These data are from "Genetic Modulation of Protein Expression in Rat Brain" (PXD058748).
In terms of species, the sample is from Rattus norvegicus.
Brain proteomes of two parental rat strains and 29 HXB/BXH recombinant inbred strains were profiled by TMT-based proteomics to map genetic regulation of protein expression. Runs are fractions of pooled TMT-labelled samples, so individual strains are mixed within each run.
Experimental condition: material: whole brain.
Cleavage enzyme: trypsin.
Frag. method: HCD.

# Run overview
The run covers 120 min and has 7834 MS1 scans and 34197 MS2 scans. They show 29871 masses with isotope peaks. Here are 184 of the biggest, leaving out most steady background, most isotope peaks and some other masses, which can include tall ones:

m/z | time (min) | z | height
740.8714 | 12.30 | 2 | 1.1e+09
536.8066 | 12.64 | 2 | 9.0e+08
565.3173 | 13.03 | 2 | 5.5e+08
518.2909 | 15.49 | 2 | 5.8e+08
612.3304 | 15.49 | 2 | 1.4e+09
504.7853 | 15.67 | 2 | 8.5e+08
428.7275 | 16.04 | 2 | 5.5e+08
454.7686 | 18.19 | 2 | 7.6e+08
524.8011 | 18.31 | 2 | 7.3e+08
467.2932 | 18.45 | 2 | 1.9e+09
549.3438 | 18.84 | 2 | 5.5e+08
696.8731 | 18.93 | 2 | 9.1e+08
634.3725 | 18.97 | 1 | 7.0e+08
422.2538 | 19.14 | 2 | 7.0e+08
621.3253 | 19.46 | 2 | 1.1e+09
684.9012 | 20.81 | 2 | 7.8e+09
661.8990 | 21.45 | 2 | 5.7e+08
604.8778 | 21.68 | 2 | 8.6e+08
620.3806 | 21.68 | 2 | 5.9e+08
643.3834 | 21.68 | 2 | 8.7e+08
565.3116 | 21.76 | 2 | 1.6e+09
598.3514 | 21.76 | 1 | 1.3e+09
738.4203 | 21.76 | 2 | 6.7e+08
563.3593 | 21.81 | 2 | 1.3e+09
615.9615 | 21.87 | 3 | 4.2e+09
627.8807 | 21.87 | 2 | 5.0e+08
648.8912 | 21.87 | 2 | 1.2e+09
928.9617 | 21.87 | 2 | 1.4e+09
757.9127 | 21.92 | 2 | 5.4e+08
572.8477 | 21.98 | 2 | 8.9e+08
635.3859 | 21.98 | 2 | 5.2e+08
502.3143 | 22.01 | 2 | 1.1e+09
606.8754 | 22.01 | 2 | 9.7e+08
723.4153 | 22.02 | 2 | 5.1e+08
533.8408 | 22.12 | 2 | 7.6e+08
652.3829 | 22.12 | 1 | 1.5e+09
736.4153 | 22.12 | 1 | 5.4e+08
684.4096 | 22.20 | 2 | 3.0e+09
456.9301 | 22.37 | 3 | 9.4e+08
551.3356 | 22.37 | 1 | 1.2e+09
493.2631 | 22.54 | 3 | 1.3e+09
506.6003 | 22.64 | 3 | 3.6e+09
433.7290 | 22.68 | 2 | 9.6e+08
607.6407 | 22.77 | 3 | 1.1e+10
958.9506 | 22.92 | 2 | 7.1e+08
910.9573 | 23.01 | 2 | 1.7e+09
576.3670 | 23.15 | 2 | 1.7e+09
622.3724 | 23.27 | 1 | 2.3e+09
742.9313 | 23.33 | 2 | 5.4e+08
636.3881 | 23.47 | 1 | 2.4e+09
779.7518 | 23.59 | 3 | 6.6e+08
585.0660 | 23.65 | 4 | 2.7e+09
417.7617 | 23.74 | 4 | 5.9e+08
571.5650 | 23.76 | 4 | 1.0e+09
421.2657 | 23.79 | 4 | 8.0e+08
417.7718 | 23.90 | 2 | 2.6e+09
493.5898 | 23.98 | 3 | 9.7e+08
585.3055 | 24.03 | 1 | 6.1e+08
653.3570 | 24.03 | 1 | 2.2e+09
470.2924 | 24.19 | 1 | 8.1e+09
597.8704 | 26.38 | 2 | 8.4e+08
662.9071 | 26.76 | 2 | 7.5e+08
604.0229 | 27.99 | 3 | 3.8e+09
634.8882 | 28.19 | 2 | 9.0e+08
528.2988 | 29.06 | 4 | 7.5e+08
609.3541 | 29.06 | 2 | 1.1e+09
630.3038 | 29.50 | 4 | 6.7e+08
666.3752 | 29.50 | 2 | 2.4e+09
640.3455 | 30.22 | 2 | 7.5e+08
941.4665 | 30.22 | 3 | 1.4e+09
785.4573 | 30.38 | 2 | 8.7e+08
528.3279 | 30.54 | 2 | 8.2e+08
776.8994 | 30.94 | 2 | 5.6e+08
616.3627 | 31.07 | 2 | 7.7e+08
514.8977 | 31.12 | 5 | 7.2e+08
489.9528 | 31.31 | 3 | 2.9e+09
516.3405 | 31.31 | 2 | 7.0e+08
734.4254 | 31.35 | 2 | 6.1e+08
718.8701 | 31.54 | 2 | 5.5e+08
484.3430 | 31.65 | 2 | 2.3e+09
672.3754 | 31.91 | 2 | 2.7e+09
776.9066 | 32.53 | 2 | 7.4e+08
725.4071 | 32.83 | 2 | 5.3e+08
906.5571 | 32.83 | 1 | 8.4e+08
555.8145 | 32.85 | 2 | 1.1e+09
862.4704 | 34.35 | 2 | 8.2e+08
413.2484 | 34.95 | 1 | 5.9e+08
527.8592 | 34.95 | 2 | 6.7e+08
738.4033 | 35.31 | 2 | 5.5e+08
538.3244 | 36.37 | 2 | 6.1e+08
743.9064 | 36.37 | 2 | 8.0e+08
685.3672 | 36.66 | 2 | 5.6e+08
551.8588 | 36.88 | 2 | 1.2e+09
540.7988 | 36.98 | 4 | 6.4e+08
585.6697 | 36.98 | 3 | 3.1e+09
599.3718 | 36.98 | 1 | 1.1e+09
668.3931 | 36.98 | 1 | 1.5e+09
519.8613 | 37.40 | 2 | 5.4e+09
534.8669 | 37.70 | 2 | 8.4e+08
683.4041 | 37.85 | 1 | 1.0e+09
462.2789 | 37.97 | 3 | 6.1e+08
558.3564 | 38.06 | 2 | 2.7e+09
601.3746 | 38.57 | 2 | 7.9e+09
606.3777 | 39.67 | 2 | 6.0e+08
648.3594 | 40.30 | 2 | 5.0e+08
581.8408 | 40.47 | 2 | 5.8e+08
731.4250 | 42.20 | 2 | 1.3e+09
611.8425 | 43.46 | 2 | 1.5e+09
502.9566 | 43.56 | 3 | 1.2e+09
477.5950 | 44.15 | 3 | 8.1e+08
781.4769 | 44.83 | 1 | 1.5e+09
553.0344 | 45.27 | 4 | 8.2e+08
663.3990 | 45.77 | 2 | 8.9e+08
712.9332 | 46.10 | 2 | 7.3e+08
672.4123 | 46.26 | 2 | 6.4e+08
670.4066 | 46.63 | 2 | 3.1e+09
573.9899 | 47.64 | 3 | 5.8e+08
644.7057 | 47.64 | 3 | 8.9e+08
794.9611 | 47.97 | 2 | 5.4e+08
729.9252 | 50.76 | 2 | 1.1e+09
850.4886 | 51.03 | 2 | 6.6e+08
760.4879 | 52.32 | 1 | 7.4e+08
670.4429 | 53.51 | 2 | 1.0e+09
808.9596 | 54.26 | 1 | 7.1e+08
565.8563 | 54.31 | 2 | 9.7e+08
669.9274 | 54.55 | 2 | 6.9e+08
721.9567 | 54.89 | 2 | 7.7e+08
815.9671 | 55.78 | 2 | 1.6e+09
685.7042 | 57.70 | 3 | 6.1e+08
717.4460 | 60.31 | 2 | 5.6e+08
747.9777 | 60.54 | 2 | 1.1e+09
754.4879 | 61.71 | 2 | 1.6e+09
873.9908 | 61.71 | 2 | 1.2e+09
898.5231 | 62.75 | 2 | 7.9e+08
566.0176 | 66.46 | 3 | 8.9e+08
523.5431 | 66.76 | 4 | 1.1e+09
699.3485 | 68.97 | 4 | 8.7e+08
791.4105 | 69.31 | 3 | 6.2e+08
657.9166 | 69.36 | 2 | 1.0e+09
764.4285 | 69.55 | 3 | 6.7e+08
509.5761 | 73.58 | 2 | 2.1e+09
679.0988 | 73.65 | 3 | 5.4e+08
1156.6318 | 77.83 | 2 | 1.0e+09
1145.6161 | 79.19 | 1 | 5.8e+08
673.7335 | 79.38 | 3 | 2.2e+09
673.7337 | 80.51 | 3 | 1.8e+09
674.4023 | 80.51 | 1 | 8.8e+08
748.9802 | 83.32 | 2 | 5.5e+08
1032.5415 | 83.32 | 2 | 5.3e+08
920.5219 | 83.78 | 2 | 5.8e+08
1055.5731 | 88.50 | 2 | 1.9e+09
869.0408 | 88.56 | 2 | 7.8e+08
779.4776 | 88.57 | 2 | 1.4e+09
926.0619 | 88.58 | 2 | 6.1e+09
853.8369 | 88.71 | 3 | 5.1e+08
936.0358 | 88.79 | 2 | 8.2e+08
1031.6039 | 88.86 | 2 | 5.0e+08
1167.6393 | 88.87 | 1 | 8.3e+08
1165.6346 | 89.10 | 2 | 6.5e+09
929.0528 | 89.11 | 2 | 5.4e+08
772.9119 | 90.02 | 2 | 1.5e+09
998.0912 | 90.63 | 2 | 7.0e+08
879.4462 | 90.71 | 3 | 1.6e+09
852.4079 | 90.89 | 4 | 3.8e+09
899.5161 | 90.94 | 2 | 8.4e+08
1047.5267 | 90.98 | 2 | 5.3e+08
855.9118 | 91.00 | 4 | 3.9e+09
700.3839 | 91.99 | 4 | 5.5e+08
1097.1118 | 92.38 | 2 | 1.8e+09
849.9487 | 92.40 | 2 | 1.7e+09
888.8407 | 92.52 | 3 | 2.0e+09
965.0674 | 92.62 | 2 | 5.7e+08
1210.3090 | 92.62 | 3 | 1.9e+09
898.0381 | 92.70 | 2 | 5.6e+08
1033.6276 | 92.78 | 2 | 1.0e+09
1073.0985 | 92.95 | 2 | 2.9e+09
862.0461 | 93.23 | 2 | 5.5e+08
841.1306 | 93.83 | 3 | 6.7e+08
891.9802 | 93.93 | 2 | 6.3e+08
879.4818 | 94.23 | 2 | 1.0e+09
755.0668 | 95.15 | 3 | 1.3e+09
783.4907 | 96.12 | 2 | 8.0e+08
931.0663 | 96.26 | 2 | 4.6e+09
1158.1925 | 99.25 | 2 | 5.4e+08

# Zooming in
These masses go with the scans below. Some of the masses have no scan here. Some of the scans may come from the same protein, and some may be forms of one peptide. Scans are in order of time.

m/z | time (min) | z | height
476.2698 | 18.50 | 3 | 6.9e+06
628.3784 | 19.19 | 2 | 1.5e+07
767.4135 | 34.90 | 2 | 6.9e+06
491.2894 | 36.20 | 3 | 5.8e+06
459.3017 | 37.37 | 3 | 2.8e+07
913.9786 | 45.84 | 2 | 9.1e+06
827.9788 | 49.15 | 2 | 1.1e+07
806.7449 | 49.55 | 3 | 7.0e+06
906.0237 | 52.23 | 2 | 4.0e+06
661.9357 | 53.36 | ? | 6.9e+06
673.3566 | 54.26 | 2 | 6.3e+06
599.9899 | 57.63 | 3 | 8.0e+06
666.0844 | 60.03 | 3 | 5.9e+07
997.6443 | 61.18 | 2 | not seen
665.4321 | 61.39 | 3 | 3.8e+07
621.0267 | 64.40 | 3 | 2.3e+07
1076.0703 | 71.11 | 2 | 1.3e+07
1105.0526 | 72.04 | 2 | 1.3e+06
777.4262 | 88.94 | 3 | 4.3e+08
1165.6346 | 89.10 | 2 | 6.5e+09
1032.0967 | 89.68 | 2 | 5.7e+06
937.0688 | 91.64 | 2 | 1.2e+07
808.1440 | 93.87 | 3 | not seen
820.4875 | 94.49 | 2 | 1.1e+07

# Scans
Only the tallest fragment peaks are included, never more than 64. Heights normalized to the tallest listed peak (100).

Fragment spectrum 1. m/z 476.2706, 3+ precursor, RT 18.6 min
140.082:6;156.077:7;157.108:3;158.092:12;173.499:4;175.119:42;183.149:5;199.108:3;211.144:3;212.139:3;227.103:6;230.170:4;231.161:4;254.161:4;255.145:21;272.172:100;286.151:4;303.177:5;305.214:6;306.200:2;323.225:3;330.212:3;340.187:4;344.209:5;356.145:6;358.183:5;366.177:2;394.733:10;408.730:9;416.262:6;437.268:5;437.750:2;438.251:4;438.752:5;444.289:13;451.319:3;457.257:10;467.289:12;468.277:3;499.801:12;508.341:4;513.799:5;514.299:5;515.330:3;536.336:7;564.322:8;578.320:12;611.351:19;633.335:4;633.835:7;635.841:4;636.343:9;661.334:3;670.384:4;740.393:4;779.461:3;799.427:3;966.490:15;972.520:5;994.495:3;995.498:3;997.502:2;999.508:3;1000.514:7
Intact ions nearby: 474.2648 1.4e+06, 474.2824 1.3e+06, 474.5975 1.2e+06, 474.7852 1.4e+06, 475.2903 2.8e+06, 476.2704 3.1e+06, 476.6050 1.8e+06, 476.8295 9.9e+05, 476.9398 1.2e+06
Best hit: [+304.2071]-RPEEPLEPR [99%]
Assigned peaks:
- y1-H2O, 157.108
- y1-NH3, 158.092
- y1, 175.119
- PL-CO internal, 183.149
- PE-CO internal, 199.108
- PL internal, 211.144
- PE internal, 227.103
- b1(2+), 231.161
- y2-H2O, 254.161
- y2-NH3, 255.145
- y2, 272.172
- intact tag, 305.214
- EPL internal, 340.187
- b3(2+), 344.209
- PEE internal, 356.145
- b4(2+), 408.730
- b5(2+), 457.257
- b6(2+), 513.799
- y4, 514.299
- b7(2+), 578.320
- y5, 611.351
- b3-NH3, 670.384
- y6, 740.393
- b4-NH3, 799.427
- y8, 966.490

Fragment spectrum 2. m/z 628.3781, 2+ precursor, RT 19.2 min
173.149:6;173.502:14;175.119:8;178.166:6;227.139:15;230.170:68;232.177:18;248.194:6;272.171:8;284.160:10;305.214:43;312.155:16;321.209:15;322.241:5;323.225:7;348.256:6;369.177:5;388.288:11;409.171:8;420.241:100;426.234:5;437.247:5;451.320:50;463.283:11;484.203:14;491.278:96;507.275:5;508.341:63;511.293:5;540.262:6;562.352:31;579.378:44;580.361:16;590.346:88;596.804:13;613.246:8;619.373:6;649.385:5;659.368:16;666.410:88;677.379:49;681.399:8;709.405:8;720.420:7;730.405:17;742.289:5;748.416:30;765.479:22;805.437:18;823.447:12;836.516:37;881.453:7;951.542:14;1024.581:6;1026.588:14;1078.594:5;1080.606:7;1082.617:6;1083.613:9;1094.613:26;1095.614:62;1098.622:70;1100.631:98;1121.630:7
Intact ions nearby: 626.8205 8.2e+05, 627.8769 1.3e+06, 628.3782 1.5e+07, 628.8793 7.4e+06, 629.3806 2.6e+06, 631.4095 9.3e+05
Best hit: [+304.2071]-DAVSAGK[+304.2071] [99%]
Assigned peaks:
- intact tag, 305.214
- b1, 420.241
- y1, 451.320
- a2, 463.283
- b2, 491.278
- y2, 508.341
- a3, 562.352
- y3, 579.378
- b3, 590.346
- precursor-H2O(2+), 619.373
- y4-NH3, 649.385
- b4-H2O, 659.368
- y4, 666.410
- b4, 677.379
- a5, 720.420
- b5-H2O, 730.405
- b5, 748.416
- y5, 765.479
- b6, 805.437
- y6, 836.516

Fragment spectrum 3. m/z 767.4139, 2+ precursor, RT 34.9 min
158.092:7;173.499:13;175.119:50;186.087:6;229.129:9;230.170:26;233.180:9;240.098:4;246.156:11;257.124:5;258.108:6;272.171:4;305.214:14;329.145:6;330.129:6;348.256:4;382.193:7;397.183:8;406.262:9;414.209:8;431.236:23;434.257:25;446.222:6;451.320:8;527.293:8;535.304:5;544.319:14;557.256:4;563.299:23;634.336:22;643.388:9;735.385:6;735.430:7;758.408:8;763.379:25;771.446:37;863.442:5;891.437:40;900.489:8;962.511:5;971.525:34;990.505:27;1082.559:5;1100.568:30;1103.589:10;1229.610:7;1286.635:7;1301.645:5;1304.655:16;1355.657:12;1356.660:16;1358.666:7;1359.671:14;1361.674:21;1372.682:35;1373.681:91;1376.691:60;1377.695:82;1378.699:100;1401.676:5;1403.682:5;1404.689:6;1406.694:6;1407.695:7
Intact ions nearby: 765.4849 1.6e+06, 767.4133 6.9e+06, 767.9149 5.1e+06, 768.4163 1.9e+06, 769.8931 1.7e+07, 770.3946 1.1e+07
Best hit: [+304.2071]-EEAEQVIGQAR [99%]
Assigned peaks:
- y1-NH3, 158.092
- y1, 175.119
- GQ internal, 186.087
- y2-NH3, 229.129
- EQ-H2O internal, 240.098
- y2, 246.156
- GQA internal, 257.124
- EQ internal, 258.108
- intact tag, 305.214
- AEQ internal, 329.145
- EAE internal, 330.129
- a1, 406.262
- y4-NH3, 414.209
- y4, 431.236
- b1, 434.257
- y5-NH3, 527.293
- a2, 535.304
- y5, 544.319
- b2, 563.299
- b3, 634.336
- y6, 643.388
- a4, 735.385
- precursor-H2O(2+), 758.408
- b4, 763.379
- y7, 771.446
- a5, 863.442
- b5, 891.437
- y8, 900.489
- a6, 962.511
- y9, 971.525
- b6, 990.505
- y10-H2O, 1082.559
- y10, 1100.568
- b7, 1103.589

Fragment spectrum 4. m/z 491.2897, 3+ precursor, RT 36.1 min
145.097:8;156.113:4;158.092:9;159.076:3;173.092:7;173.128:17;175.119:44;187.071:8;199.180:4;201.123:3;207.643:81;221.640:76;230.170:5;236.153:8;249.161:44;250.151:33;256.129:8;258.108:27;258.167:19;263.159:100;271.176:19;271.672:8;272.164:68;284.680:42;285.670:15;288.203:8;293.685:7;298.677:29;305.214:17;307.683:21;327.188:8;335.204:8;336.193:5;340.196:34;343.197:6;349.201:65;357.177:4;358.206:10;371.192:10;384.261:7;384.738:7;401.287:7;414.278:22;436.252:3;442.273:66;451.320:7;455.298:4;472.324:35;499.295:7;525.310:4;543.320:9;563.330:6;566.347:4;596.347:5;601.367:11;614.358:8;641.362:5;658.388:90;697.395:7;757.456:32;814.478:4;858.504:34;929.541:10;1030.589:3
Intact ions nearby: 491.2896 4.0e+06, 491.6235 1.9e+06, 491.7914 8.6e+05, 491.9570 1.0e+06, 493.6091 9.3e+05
Best hit: [+304.2071]-HTATVGEALLR [99%]
Assigned peaks:
- TA-CO internal, 145.097
- y1-NH3, 158.092
- GE-CO internal, 159.076
- TA internal, 173.092
- TV-CO internal, 173.128
- y1, 175.119
- GE internal, 187.071
- TV internal, 201.123
- b1(2+), 221.640
- GEA internal, 258.108
- b2-H2O(2+), 263.159
- y2-NH3, 271.176
- b2(2+), 272.164
- y2, 288.203
- b3-H2O(2+), 298.677
- intact tag, 305.214
- b3(2+), 307.683
- b4-H2O(2+), 349.201
- VGEA internal, 357.177
- b4(2+), 358.206
- GEAL internal, 371.192
- y3-NH3, 384.261
- y3, 401.287
- a1, 414.278
- b6(2+), 436.252
- b1, 442.273
- y4-NH3, 455.298
- y4, 472.324
- b2-H2O, 525.310
- b2, 543.320
- b3-H2O, 596.347
- y5, 601.367
- b3, 614.358
- y6-NH3, 641.362
- y6, 658.388
- b4-H2O, 697.395
- y7, 757.456
- b5, 814.478
- y8, 858.504
- y9, 929.541
- y10, 1030.589

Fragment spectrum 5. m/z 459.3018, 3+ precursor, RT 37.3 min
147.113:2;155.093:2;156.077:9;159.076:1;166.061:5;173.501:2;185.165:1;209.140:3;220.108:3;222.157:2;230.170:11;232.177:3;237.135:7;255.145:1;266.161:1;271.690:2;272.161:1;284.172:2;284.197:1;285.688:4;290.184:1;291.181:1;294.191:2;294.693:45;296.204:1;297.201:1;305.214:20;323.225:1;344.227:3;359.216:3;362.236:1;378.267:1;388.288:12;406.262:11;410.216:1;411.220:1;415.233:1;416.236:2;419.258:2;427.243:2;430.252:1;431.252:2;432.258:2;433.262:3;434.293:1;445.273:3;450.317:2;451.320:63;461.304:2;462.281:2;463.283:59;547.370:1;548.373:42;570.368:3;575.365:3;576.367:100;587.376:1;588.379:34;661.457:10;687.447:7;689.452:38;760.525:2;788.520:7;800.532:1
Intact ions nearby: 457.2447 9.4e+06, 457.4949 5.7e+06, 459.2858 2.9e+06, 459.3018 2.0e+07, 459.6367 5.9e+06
Best hit: [+304.2071]-TGLIVHK[+304.2071] [99%]
Assigned peaks:
- VH-CO internal, 209.140
- VH internal, 237.135
- GLI internal, 284.197
- y2(2+), 294.693
- intact tag, 305.214
- y3(2+), 344.227
- a1, 378.267
- b1, 406.262
- y1-NH3, 434.293
- b2-H2O, 445.273
- y1, 451.320
- b2, 463.283
- a3, 548.373
- y2-H2O, 570.368
- b3, 576.367
- y2, 588.379
- a4, 661.457
- y3, 687.447
- b4, 689.452
- a5, 760.525
- b5, 788.520
- y4, 800.532

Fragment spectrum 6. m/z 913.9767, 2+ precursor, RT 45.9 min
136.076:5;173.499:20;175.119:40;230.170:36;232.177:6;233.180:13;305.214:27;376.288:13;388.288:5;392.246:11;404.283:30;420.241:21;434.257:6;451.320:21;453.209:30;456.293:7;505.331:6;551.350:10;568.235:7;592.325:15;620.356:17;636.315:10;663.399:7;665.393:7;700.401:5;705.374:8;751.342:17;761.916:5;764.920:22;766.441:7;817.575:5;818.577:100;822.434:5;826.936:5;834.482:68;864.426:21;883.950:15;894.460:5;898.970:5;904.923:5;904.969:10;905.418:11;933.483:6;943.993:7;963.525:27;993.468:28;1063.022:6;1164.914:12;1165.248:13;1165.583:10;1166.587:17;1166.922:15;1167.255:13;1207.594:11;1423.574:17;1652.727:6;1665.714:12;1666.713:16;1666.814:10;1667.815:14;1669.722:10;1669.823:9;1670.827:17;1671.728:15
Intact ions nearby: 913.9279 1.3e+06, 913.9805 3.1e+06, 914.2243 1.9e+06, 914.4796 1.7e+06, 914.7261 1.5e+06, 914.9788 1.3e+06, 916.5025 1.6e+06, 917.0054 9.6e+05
Best hit: [+304.2071]-SLDEDEPPPSPLAR [99%]
Assigned peaks:
- y1, 175.119
- intact tag, 305.214
- b1, 392.246
- y4, 456.293
- b2, 505.331
- b3, 620.356
- y8, 834.482
- b5, 864.426
- precursor-H2O(2+), 904.969
- y9, 963.525
- b6, 993.468
- y11, 1207.594
Apparently also in the isolation window: [+304.2071]-VFNTYSNEDYDR/2 at m/z 913.93, with y3 453.209, b2 551.350, y4 568.235, b3 665.393, b4 766.441, y11 1423.574

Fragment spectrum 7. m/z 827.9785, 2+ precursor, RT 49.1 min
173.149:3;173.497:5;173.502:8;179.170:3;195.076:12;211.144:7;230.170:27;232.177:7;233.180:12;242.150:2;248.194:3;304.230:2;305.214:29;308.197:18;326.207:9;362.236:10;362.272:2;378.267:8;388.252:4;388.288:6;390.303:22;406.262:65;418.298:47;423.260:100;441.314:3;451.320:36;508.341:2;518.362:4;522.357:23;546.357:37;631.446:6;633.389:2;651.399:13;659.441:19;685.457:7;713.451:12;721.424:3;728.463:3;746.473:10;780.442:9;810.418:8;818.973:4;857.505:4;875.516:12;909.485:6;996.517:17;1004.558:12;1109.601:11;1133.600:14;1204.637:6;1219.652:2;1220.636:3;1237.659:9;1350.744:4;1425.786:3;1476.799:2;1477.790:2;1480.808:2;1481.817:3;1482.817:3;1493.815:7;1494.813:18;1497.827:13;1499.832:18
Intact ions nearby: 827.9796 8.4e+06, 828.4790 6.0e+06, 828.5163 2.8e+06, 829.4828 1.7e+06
Best hit: [+304.2071]-LQLSEEEAK[+304.2071] [99%]
Assigned peaks:
- QL internal, 242.150
- intact tag, 305.214
- a1, 390.303
- b1, 418.298
- y1, 451.320
- a2, 518.362
- y2, 522.357
- b2, 546.357
- a3, 631.446
- y3-H2O, 633.389
- y3, 651.399
- b3, 659.441
- b4-H2O, 728.463
- b4, 746.473
- y4, 780.442
- precursor-H2O(2+), 818.973
- b5-H2O, 857.505
- b5, 875.516
- y5, 909.485
- y6, 996.517
- b6, 1004.558
- y7, 1109.601
- b7, 1133.600
- b8, 1204.637
- y8-H2O, 1219.652
- y8-NH3, 1220.636
- y8, 1237.659

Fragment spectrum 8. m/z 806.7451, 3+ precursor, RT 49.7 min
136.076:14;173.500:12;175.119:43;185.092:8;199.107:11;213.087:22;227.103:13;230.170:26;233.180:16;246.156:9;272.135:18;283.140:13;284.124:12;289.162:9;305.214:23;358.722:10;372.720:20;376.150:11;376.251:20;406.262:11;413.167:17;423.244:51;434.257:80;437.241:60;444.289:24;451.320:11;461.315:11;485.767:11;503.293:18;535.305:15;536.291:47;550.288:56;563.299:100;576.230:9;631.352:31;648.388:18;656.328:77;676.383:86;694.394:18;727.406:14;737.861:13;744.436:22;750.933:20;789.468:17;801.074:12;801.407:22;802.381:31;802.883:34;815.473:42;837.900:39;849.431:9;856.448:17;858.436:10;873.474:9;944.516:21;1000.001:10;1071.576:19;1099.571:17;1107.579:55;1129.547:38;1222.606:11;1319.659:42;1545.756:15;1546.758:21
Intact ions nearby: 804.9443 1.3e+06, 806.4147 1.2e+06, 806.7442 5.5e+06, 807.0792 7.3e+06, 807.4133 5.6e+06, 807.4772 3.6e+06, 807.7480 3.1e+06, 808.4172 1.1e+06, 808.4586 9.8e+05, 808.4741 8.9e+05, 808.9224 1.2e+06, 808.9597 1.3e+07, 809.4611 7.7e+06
Best hit: [+304.2071]-RPGEEPEPDYEAIQTLNR [99%]
Assigned peaks:
- imm Y, 136.076
- y1, 175.119
- PD-CO internal, 185.092
- EP-CO internal, 199.107
- PD internal, 213.087
- EP internal, 227.103
- y2-NH3, 272.135
- PGE internal, 284.124
- y2, 289.162
- intact tag, 305.214
- b4(2+), 372.720
- PDY internal, 376.150
- PGEE internal, 413.167
- b5(2+), 437.241
- b1, 461.315
- b6(2+), 485.767
- y4, 503.293
- b7(2+), 550.288
- PDYEA internal, 576.230
- y5, 631.352
- b9(2+), 656.328
- b4-NH3, 727.406
- b10(2+), 737.861
- b4, 744.436
- precursor-NH3(3+), 801.074
- precursor-NH3(3+) 13C, 801.407
- b11(2+), 802.381
- b11(2+) 13C, 802.883
- y7, 815.473
- b12(2+), 837.900
- b5-NH3, 856.448
- b5, 873.474
- y8, 944.516
- a7, 1071.576
- b7, 1099.571
- y9, 1107.579
- y10, 1222.606
- y11, 1319.659
- y13, 1545.756
- y13 13C, 1546.758

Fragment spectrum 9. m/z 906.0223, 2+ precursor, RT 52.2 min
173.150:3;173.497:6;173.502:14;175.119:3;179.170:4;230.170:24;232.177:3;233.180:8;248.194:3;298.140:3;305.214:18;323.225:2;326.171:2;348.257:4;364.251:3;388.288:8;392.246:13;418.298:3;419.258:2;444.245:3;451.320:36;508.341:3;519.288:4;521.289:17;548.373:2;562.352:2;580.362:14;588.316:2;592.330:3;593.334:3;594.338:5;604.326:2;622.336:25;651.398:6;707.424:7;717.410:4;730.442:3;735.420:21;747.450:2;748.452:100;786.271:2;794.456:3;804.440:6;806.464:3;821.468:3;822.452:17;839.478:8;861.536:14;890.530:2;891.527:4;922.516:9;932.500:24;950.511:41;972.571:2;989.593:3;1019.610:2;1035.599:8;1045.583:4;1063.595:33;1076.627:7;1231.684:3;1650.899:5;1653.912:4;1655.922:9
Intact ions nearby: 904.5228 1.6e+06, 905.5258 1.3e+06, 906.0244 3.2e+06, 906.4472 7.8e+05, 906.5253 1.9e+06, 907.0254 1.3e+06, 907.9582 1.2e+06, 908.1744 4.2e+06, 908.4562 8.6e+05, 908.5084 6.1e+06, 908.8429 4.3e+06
Best hit: [+304.2071]-SETLSQLPAEK[+304.2071] [99%]
Assigned peaks:
- PAE internal, 298.140
- intact tag, 305.214
- a1, 364.251
- b1, 392.246
- y1, 451.320
- b2, 521.289
- y2-H2O, 562.352
- y2, 580.362
- a3, 594.338
- b3-H2O, 604.326
- b3, 622.336
- y3, 651.398
- a4, 707.424
- b4-H2O, 717.410
- y4-H2O, 730.442
- b4, 735.420
- y4, 748.452
- a5, 794.456
- b5-H2O, 804.440
- b5, 822.452
- y5, 861.536
- a6, 922.516
- b6-H2O, 932.500
- b6, 950.511
- y6-NH3, 972.571
- y6, 989.593
- a7, 1035.599
- b7-H2O, 1045.583
- b7, 1063.595
- y7, 1076.627
- b9, 1231.684

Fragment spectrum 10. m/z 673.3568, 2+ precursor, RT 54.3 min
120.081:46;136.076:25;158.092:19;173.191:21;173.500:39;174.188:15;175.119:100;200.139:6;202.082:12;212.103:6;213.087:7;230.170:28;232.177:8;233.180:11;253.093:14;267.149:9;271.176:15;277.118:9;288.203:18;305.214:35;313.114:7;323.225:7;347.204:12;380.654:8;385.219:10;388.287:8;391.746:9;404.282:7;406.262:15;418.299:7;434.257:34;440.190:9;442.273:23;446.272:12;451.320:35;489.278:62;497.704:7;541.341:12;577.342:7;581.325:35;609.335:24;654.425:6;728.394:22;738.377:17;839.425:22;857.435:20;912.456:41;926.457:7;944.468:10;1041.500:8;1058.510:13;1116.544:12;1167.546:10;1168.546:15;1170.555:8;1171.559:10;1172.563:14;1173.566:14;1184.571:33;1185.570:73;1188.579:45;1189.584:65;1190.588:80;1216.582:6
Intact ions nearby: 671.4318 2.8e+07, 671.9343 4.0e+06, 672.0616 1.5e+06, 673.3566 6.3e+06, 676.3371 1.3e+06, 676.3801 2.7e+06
Best hit: [+304.2071]-EFFESNIR [99%]
Assigned peaks:
- imm F, 120.081
- y1-NH3, 158.092
- y1, 175.119
- y2-NH3, 271.176
- y2, 288.203
- intact tag, 305.214
- y3-NH3, 385.219
- a1, 406.262
- b1, 434.257
- y4, 489.278
- b2, 581.325
- b3, 728.394
- b4-H2O, 839.425
- b4, 857.435
- y7, 912.456
- b5-H2O, 926.457
- b5, 944.468
- b6, 1058.510

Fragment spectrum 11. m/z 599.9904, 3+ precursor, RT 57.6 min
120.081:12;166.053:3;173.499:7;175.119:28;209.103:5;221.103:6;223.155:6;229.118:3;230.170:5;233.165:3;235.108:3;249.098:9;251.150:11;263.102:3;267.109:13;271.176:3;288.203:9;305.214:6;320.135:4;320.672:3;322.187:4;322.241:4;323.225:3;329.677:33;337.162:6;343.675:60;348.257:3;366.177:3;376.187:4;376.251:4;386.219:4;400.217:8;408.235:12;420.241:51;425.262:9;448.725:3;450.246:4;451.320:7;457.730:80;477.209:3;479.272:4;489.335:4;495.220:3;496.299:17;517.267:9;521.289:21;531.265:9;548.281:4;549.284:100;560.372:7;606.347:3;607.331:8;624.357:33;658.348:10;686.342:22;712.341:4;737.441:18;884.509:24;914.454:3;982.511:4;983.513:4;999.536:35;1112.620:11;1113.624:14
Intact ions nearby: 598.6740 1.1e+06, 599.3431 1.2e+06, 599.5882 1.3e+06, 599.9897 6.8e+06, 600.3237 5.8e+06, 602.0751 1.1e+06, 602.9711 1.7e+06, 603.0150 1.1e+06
Best hit: [+304.2071]-DEHLDFIQAHLR [99%]
Assigned peaks:
- imm F, 120.081
- y1, 175.119
- AH internal, 209.103
- HL-CO internal, 223.155
- LD internal, 229.118
- DF-CO internal, 235.108
- EH-H2O internal, 249.098
- HL internal, 251.150
- DF internal, 263.102
- EH internal, 267.109
- y2-NH3, 271.176
- y2, 288.203
- intact tag, 305.214
- AHL internal, 322.187
- QAH internal, 337.162
- b3(2+), 343.675
- HLD internal, 366.177
- LDF internal, 376.187
- b4(2+), 400.217
- y3-NH3, 408.235
- b1, 420.241
- y3, 425.262
- b5-H2O(2+), 448.725
- IQAH internal, 450.246
- b5(2+), 457.730
- y4-NH3, 479.272
- EHLD internal, 495.220
- y4, 496.299
- a2, 521.289
- b6(2+), 531.265
- b2, 549.284
- y5-NH3, 607.331
- y5, 624.357
- a3, 658.348
- b3, 686.342
- y6, 737.441
- y7, 884.509
- b5, 914.454
- y8-NH3, 982.511
- y8-NH3 13C, 983.513
- y8, 999.536
- y9, 1112.620
- y9 13C, 1113.624

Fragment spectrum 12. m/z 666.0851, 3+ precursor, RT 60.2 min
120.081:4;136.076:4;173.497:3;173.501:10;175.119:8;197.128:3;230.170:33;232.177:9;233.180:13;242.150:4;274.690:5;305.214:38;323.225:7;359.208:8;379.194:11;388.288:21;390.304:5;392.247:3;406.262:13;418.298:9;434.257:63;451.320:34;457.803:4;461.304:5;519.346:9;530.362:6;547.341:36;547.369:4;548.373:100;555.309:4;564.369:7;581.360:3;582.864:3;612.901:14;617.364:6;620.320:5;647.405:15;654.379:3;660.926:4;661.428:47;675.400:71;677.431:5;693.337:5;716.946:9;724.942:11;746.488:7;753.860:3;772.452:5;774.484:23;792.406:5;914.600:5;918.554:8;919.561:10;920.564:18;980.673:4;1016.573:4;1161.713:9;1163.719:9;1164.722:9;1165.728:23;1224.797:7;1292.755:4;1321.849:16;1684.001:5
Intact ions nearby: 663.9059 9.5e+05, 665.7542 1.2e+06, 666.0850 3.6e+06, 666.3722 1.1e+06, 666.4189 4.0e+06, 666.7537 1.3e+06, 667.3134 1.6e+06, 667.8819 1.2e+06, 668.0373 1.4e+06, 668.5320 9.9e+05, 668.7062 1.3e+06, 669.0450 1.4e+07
Best hit: [+304.2071]-EIQPPFK[+304.2071]PK[+304.2071] [99%]
Assigned peaks:
- imm F, 120.081
- IQ internal, 242.150
- y2(2+), 274.690
- intact tag, 305.214
- a1, 406.262
- b1, 434.257
- y1, 451.320
- a2, 519.346
- y2-H2O, 530.362
- b2, 547.341
- y2, 548.373
- y4(2+), 564.369
- y5(2+), 612.901
- a3, 647.405
- y6(2+), 661.428
- b3, 675.400
- PFK[+304.2071] internal, 677.431
- y7-NH3(2+), 716.946
- b7(2+), 724.942
- b4, 772.452
- PPFK[+304.2071] internal, 774.484
- y3, 980.673
- b6, 1016.573
- y5, 1224.797
- y6, 1321.849

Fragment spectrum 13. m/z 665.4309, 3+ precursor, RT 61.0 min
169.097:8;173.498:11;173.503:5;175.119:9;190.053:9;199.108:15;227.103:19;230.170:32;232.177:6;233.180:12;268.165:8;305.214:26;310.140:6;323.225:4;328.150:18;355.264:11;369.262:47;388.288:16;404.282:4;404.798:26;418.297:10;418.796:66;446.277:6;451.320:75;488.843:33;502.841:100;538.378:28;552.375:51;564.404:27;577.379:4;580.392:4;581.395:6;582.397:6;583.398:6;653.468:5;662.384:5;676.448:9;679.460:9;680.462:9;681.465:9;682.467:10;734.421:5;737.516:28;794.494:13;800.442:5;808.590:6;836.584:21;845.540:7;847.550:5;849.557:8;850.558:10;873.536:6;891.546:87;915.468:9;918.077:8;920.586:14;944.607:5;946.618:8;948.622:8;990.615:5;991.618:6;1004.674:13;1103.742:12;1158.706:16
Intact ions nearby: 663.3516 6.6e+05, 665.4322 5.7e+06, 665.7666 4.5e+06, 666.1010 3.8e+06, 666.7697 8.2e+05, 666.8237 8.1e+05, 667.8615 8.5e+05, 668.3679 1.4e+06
Best hit: [+304.2071]-K[+304.2071]VPAVPETLK[+304.2071] [99%]
Assigned peaks:
- PA internal, 169.097
- PE-CO internal, 199.108
- PE internal, 227.103
- VPA internal, 268.165
- intact tag, 305.214
- PET-H2O internal, 310.140
- PET internal, 328.150
- b1(2+), 369.262
- b2(2+), 418.796
- y5(2+), 446.277
- y1, 451.320
- b4(2+), 502.841
- b5(2+), 552.375
- y2, 564.404
- b1, 737.516
- y4, 794.494
- a2, 808.590
- b2, 836.584
- y5-H2O, 873.536
- y5, 891.546
- y6, 990.615
- y6 13C, 991.618
- b4, 1004.674
- b5, 1103.742
- y8, 1158.706

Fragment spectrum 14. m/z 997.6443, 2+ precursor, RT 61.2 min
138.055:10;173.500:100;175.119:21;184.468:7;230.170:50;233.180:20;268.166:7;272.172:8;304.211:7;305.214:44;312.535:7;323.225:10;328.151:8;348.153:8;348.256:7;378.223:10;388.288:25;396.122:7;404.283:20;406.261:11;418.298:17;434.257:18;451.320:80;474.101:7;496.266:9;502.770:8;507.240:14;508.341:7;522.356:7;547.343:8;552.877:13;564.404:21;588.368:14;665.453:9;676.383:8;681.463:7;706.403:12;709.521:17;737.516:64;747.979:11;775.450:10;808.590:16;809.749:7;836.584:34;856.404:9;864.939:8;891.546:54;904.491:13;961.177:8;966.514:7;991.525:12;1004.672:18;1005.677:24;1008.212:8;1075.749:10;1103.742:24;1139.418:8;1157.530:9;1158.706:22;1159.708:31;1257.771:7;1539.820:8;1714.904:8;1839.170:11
Same neutral mass as scan 13, in a different charge state and at about the same time. Recurring here: scan 13's b1, b2, b4, b5, y1, y2, y5 and y8.
Best hit: [+304.2071]-K[+304.2071]VPAVPETLK[+304.2071] [99%]
Assigned peaks:
- VPA internal, 268.166
- intact tag, 305.214
- PET internal, 328.151
- y1, 451.320
- y2, 564.404
- y3, 665.453
- a1, 709.521
- b1, 737.516
- a2, 808.590
- b2, 836.584
- y5, 891.546
- b4, 1004.672
- a5, 1075.749
- b5, 1103.742
- y8, 1158.706
- y9, 1257.771

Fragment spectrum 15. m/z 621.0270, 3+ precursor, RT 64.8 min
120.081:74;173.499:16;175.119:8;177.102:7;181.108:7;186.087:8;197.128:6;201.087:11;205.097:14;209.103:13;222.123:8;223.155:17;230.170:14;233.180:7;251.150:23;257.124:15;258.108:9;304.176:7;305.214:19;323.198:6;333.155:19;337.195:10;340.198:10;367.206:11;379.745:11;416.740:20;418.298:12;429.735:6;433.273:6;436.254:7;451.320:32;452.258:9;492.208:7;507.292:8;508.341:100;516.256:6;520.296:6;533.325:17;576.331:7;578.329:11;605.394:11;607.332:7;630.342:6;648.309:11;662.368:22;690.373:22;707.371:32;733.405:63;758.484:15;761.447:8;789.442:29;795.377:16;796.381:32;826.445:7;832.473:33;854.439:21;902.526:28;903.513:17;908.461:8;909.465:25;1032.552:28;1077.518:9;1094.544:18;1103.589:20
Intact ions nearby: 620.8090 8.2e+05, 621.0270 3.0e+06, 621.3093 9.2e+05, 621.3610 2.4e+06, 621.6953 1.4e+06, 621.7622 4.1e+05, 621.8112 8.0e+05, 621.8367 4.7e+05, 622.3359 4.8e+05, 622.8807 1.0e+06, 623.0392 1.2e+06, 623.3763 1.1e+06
Best hit: [+304.2071]-LDEAVAEAHLGK[+304.2071] [99%]
Assigned peaks:
- intact tag, 305.214
- y4(2+), 379.745
- b1, 418.298
- y1, 451.320
- y2, 508.341
- b2, 533.325
- b3, 662.368
- b4, 733.405
- y4, 758.484
- b5, 832.473
- b6, 903.513
- b7, 1032.552
- b8, 1103.589

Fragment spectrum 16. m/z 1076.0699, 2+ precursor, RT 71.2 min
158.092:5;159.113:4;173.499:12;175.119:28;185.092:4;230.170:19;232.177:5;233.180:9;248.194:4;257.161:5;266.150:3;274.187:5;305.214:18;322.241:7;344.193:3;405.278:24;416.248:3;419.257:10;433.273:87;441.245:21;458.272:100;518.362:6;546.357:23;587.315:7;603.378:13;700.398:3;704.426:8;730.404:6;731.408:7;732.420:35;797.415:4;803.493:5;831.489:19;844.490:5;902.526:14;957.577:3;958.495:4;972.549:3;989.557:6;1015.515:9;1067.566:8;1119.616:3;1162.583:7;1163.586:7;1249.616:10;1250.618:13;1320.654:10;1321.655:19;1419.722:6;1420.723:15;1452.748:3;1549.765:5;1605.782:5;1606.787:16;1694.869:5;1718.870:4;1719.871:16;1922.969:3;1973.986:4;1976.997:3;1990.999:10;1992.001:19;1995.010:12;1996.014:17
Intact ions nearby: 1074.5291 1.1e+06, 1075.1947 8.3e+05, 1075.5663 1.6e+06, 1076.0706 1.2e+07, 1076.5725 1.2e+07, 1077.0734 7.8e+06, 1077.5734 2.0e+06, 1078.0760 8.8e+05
Best hit: [+304.2071]-QLGEVASFGGSNIEPSVR [99%]
Assigned peaks:
- y1-NH3, 158.092
- y1, 175.119
- PS internal, 185.092
- y2-NH3, 257.161
- y2, 274.187
- intact tag, 305.214
- y3-NH3, 344.193
- a1, 405.278
- b1, 433.273
- y4-NH3, 441.245
- y4, 458.272
- a2, 518.362
- b2, 546.357
- y5, 587.315
- b3, 603.378
- y6, 700.398
- a4, 704.426
- b4, 732.420
- y7-NH3, 797.415
- a5, 803.493
- b5, 831.489
- b6, 902.526
- y9, 958.495
- b7, 989.557
- y10, 1015.515
- precursor-NH3(2+), 1067.566
- y11, 1162.583
- y11 13C, 1163.586
- y12, 1249.616
- y12 13C, 1250.618
- y13, 1320.654
- y14, 1419.722
- y16, 1605.782
- y17, 1718.870

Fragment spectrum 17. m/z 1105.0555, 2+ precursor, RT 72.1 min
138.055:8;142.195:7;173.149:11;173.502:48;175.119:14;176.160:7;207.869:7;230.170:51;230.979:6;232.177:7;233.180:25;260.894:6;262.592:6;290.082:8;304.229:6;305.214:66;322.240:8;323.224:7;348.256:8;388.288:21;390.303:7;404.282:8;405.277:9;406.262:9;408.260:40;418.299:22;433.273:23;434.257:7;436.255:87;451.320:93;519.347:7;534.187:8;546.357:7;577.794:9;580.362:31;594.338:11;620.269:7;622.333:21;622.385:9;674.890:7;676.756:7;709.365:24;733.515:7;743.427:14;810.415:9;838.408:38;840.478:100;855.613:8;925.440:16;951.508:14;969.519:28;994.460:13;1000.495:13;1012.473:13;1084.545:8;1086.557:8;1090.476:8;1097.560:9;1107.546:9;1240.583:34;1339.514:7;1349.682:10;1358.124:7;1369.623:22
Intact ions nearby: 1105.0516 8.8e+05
Best hit: [+304.2071]-MWSESSLDEPYEK[+304.2071] [99%]
Assigned peaks:
- intact tag, 305.214
- a1, 408.260
- b1, 436.255
- y1, 451.320
- y2, 580.362
- a2, 594.338
- b2, 622.333
- b3, 709.365
- y3, 743.427
- a4, 810.415
- b4, 838.408
- y4, 840.478
- b5, 925.440
- y5-H2O, 951.508
- y5, 969.519
- b6-H2O, 994.460
- b6, 1012.473
- y6, 1084.545
- b7-H2O, 1107.546
- b8, 1240.583
- b9, 1369.623

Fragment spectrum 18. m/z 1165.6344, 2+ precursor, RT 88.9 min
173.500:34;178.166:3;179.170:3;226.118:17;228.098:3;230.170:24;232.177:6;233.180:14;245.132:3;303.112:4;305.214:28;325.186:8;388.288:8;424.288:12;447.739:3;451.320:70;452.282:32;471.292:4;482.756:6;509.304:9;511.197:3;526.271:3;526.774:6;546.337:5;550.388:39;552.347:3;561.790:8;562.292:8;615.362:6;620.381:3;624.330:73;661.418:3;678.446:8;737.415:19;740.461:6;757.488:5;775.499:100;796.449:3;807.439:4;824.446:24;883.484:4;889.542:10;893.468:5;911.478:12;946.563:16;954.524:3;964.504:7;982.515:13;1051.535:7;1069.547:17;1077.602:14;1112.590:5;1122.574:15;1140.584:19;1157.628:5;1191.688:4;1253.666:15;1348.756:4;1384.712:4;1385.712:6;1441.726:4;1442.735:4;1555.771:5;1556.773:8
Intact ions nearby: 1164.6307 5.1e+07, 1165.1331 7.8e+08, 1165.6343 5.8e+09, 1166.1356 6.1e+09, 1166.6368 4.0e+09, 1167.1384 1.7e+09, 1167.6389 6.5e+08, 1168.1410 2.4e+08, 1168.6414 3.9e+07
Best hit: [+304.2071]-FGDLSSASAIMGNPQVK[+304.2071] [99%]
Assigned peaks:
- PQ internal, 226.118
- IM internal, 245.132
- MGN internal, 303.112
- intact tag, 305.214
- PQV internal, 325.186
- a1, 424.288
- y1, 451.320
- b1, 452.282
- b2, 509.304
- y2, 550.388
- b3, 624.330
- y3-NH3, 661.418
- y3, 678.446
- b4, 737.415
- y4-H2O, 757.488
- y4, 775.499
- a5, 796.449
- b5, 824.446
- a6, 883.484
- y5, 889.542
- b6-H2O, 893.468
- b6, 911.478
- y6, 946.563
- a7, 954.524
- b7-H2O, 964.504
- b7, 982.515
- b8-H2O, 1051.535
- b8, 1069.547
- y7, 1077.602
- a9, 1112.590
- b9-H2O, 1122.574
- b9, 1140.584
- b10, 1253.666
- y10, 1348.756
- b11, 1384.712
- b11 13C, 1385.712
- b12, 1441.726
- b12 13C, 1442.735
- b13, 1555.771
- b13 13C, 1556.773

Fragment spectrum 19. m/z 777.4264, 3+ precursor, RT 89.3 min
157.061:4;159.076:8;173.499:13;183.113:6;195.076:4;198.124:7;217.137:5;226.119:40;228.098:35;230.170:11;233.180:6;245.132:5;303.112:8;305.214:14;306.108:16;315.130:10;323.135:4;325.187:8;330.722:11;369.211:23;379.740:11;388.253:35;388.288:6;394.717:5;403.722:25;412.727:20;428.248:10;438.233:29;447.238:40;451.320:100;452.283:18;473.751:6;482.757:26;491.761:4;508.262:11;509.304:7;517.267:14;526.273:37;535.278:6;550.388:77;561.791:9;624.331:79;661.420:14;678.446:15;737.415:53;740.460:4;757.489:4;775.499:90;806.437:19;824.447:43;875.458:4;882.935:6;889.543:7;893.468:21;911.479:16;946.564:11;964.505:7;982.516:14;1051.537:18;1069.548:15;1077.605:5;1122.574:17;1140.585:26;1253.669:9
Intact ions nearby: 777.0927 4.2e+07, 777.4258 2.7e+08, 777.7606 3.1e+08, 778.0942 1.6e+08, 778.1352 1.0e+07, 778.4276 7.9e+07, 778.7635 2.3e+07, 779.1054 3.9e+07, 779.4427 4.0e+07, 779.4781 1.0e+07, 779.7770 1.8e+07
Same neutral mass as scan 18, in a different charge state and at about the same time. The peaks in common include that scan's b10, y1, y2, y3, y4, y5, y6 and y7.
Best hit: [+304.2071]-FGDLSSASAIMGNPQVK[+304.2071] [99%]
Assigned peaks:
- SA internal, 159.076
- PQ-CO internal, 198.124
- IM-CO internal, 217.137
- PQ internal, 226.119
- IM internal, 245.132
- MGN internal, 303.112
- intact tag, 305.214
- PQV internal, 325.187
- y4-NH3(2+), 379.740
- y4(2+), 388.253
- y1, 451.320
- b1, 452.283
- b2, 509.304
- y2, 550.388
- b3, 624.331
- y3-NH3, 661.420
- y3, 678.446
- b4, 737.415
- y4-H2O, 757.489
- y4, 775.499
- b5-H2O, 806.437
- b5, 824.447
- y5, 889.543
- b6-H2O, 893.468
- b6, 911.479
- y6, 946.564
- b7-H2O, 964.505
- b7, 982.516
- b8-H2O, 1051.537
- b8, 1069.548
- y7, 1077.605
- b9-H2O, 1122.574
- b9, 1140.585
- b10, 1253.669

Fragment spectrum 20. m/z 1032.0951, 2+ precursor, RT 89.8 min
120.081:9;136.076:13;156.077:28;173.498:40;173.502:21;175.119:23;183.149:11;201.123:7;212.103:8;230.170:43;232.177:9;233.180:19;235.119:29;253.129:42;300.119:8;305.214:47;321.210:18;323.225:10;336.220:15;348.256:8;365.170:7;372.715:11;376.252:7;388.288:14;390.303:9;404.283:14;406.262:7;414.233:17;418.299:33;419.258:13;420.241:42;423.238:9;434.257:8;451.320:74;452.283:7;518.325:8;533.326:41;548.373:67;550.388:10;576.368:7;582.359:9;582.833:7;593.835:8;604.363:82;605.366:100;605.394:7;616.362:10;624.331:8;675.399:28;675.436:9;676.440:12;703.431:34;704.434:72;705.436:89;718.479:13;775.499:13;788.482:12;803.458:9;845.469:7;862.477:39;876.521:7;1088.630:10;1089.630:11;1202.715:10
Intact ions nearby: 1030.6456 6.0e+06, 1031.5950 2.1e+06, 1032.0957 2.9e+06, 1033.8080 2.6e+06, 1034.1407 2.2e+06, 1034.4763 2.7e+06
Best hit: [+304.2071]-LDAALSGVGLPGC[+57.0215]PK[+304.2071] [99%]
Assigned peaks:
- intact tag, 305.214
- a1, 390.303
- b1, 418.299
- y1, 451.320
- b2, 533.326
- y2, 548.373
- a3, 576.368
- b3, 604.363
- b4, 675.399
- b5, 788.482
- y5, 862.477
- b9, 1088.630
- b9 13C, 1089.630

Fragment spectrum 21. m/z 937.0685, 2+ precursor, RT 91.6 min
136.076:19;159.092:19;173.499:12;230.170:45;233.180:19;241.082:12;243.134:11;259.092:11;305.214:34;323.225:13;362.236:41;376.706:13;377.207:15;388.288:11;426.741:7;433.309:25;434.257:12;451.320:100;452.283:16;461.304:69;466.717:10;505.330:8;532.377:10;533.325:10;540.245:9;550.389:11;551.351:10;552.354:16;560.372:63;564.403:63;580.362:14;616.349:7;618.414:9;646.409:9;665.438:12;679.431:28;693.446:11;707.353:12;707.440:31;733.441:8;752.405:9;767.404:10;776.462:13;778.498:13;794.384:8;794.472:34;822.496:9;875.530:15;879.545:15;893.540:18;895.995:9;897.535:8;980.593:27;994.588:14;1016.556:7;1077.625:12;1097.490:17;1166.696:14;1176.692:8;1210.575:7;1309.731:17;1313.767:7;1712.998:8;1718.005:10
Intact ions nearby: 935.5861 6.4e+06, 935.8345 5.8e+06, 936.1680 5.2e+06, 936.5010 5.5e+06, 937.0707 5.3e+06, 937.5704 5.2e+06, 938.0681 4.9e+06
Best hit: [+304.2071]-GVVFSVTTVDLK[+304.2071] [99%]
Assigned peaks:
- intact tag, 305.214
- b1, 362.236
- a2, 433.309
- y1, 451.320
- b2, 461.304
- a3, 532.377
- b3, 560.372
- y2, 564.403
- y3, 679.431
- b4, 707.440
- b5-H2O, 776.462
- y4, 778.498
- b5, 794.472
- b6-H2O, 875.530
- y5, 879.545
- b6, 893.540
- y6, 980.593
- b7, 994.588
- b8-H2O, 1077.625
- y8, 1166.696
- b9-H2O, 1176.692
- b10, 1309.731
- y9, 1313.767

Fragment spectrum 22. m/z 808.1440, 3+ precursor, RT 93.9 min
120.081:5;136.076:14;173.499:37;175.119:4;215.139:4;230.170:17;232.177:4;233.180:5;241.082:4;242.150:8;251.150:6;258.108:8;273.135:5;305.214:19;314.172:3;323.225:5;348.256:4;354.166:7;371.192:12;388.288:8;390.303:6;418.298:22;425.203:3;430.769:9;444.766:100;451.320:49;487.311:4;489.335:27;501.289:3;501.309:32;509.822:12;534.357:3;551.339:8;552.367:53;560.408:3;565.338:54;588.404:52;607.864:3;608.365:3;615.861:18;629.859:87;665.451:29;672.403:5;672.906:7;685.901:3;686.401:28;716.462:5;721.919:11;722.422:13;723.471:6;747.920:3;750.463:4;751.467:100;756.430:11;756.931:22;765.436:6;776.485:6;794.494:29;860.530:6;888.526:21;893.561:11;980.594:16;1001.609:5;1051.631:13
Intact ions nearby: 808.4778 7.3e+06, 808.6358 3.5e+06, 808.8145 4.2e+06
Best hit: [+304.2071]-IAVYHLQELASVELTK[+304.2071] [99%]
Assigned peaks:
- imm Y, 136.076
- LT internal, 215.139
- LQ internal, 242.150
- HL internal, 251.150
- QE internal, 258.108
- intact tag, 305.214
- ELA internal, 314.172
- LQE internal, 371.192
- a1, 390.303
- b1, 418.298
- b5(2+), 444.766
- y1, 451.320
- b2, 489.335
- b6(2+), 501.309
- y2-H2O, 534.357
- y2, 552.367
- a3, 560.408
- b7(2+), 565.338
- b3, 588.404
- b8(2+), 629.859
- y3, 665.451
- b9(2+), 686.401
- b10(2+), 721.919
- b10(2+) 13C, 722.422
- a4, 723.471
- b4, 751.467
- b11-H2O(2+), 756.430
- b11(2+), 765.436
- y4-H2O, 776.485
- y4, 794.494
- a5, 860.530
- b5, 888.526
- y5, 893.561
- y6, 980.594
- b6, 1001.609
- y7, 1051.631

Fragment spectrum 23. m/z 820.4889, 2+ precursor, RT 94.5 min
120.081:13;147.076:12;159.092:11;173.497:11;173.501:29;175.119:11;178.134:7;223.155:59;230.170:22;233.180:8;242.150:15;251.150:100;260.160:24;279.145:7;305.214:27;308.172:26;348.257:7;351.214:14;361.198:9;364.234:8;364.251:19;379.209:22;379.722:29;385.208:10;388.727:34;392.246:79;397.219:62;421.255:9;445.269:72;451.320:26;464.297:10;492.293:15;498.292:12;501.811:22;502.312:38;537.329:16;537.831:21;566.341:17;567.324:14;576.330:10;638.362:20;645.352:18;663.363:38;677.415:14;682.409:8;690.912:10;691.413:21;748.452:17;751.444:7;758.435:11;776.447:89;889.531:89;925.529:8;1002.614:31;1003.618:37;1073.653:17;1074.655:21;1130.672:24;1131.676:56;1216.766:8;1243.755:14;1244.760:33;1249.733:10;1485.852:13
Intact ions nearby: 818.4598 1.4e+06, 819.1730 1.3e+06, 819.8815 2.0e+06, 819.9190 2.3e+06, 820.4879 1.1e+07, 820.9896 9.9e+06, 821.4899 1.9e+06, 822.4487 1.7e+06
Best hit: [+304.2071]-SPSSLLIAGLHLQ [99%]
Assigned peaks:
- y1, 147.076
- y2-H2O, 242.150
- y2, 260.160
- intact tag, 305.214
- GLH internal, 308.172
- LHL internal, 364.234
- a1, 364.251
- y3-H2O, 379.209
- PSSL internal, 385.208
- b1, 392.246
- y3, 397.219
- GLHL internal, 421.255
- y4-H2O, 492.293
- PSSLL internal, 498.292
- y5, 567.324
- b3, 576.330
- y6, 638.362
- b4-H2O, 645.352
- b4, 663.363
- b11(2+), 690.912
- a5, 748.452
- y7, 751.444
- b5-H2O, 758.435
- b5, 776.447
- b6, 889.531
- b7, 1002.614
- b7 13C, 1003.618
- b8, 1073.653
- b8 13C, 1074.655
- b9, 1130.672
- b10, 1243.755

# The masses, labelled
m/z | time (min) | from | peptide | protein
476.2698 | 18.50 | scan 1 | [+304.2071]-RPEEPLEPR | Rufy3
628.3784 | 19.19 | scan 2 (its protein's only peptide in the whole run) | [+304.2071]-DAVSAGK[+304.2071] | Lamp5 (rests on one peptide)
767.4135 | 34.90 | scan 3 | [+304.2071]-EEAEQVIGQAR | Dmd
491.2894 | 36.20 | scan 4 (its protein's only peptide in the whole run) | [+304.2071]-HTATVGEALLR | Golga4 (rests on one peptide)
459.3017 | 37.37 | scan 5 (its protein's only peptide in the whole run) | [+304.2071]-TGLIVHK[+304.2071] | Hoga1 (rests on one peptide)
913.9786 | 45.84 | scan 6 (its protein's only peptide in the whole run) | [+304.2071]-SLDEDEPPPSPLAR | Samd14 (rests on one peptide)
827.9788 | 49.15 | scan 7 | [+304.2071]-LQLSEEEAK[+304.2071] | Myo5a
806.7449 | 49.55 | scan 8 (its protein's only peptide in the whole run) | [+304.2071]-RPGEEPEPDYEAIQTLNR | Pag1 (rests on one peptide)
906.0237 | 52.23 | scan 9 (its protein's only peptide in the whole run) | [+304.2071]-SETLSQLPAEK[+304.2071] | Hivep2 (rests on one peptide)
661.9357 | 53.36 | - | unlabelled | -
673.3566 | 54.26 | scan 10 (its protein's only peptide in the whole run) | [+304.2071]-EFFESNIR | Tspan14 (rests on one peptide)
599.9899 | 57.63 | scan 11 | [+304.2071]-DEHLDFIQAHLR | Dync1li2
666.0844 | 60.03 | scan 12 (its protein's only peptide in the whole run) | [+304.2071]-EIQPPFK[+304.2071]PK[+304.2071] | Prkca (rests on one peptide)
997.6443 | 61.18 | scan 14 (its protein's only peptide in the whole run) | [+304.2071]-K[+304.2071]VPAVPETLK[+304.2071] | Rpl7 (rests on one peptide)
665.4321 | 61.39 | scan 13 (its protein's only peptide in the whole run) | [+304.2071]-K[+304.2071]VPAVPETLK[+304.2071] | Rpl7 (rests on one peptide)
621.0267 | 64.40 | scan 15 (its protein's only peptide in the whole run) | [+304.2071]-LDEAVAEAHLGK[+304.2071] | Ahcy (rests on one peptide)
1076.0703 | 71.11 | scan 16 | [+304.2071]-QLGEVASFGGSNIEPSVR | Dmd
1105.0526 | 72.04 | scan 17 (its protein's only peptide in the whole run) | [+304.2071]-MWSESSLDEPYEK[+304.2071] | Frmd4a (rests on one peptide)
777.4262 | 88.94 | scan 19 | [+304.2071]-FGDLSSASAIMGNPQVK[+304.2071] | Hemoglobin subunit beta-2 (P11517) (or a close relative)
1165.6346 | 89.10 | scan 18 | [+304.2071]-FGDLSSASAIMGNPQVK[+304.2071] | Hemoglobin subunit beta-2 (P11517) (or a close relative)
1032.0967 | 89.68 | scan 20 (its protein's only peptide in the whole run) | [+304.2071]-LDAALSGVGLPGC[+57.0215]PK[+304.2071] | Map3k12 (rests on one peptide)
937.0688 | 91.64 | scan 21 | [+304.2071]-GVVFSVTTVDLK[+304.2071] | Clic4
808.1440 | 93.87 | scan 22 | [+304.2071]-IAVYHLQELASVELTK[+304.2071] | Zfp512
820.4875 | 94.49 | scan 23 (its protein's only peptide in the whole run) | [+304.2071]-SPSSLLIAGLHLQ | Fam91a1 (rests on one peptide)

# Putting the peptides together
- Scans 3 and 16: 2 peptides of Dystrophin (Dmd, P11530). These scans cover residues 2582-2592 and 3239-3256 of its 3677 residues.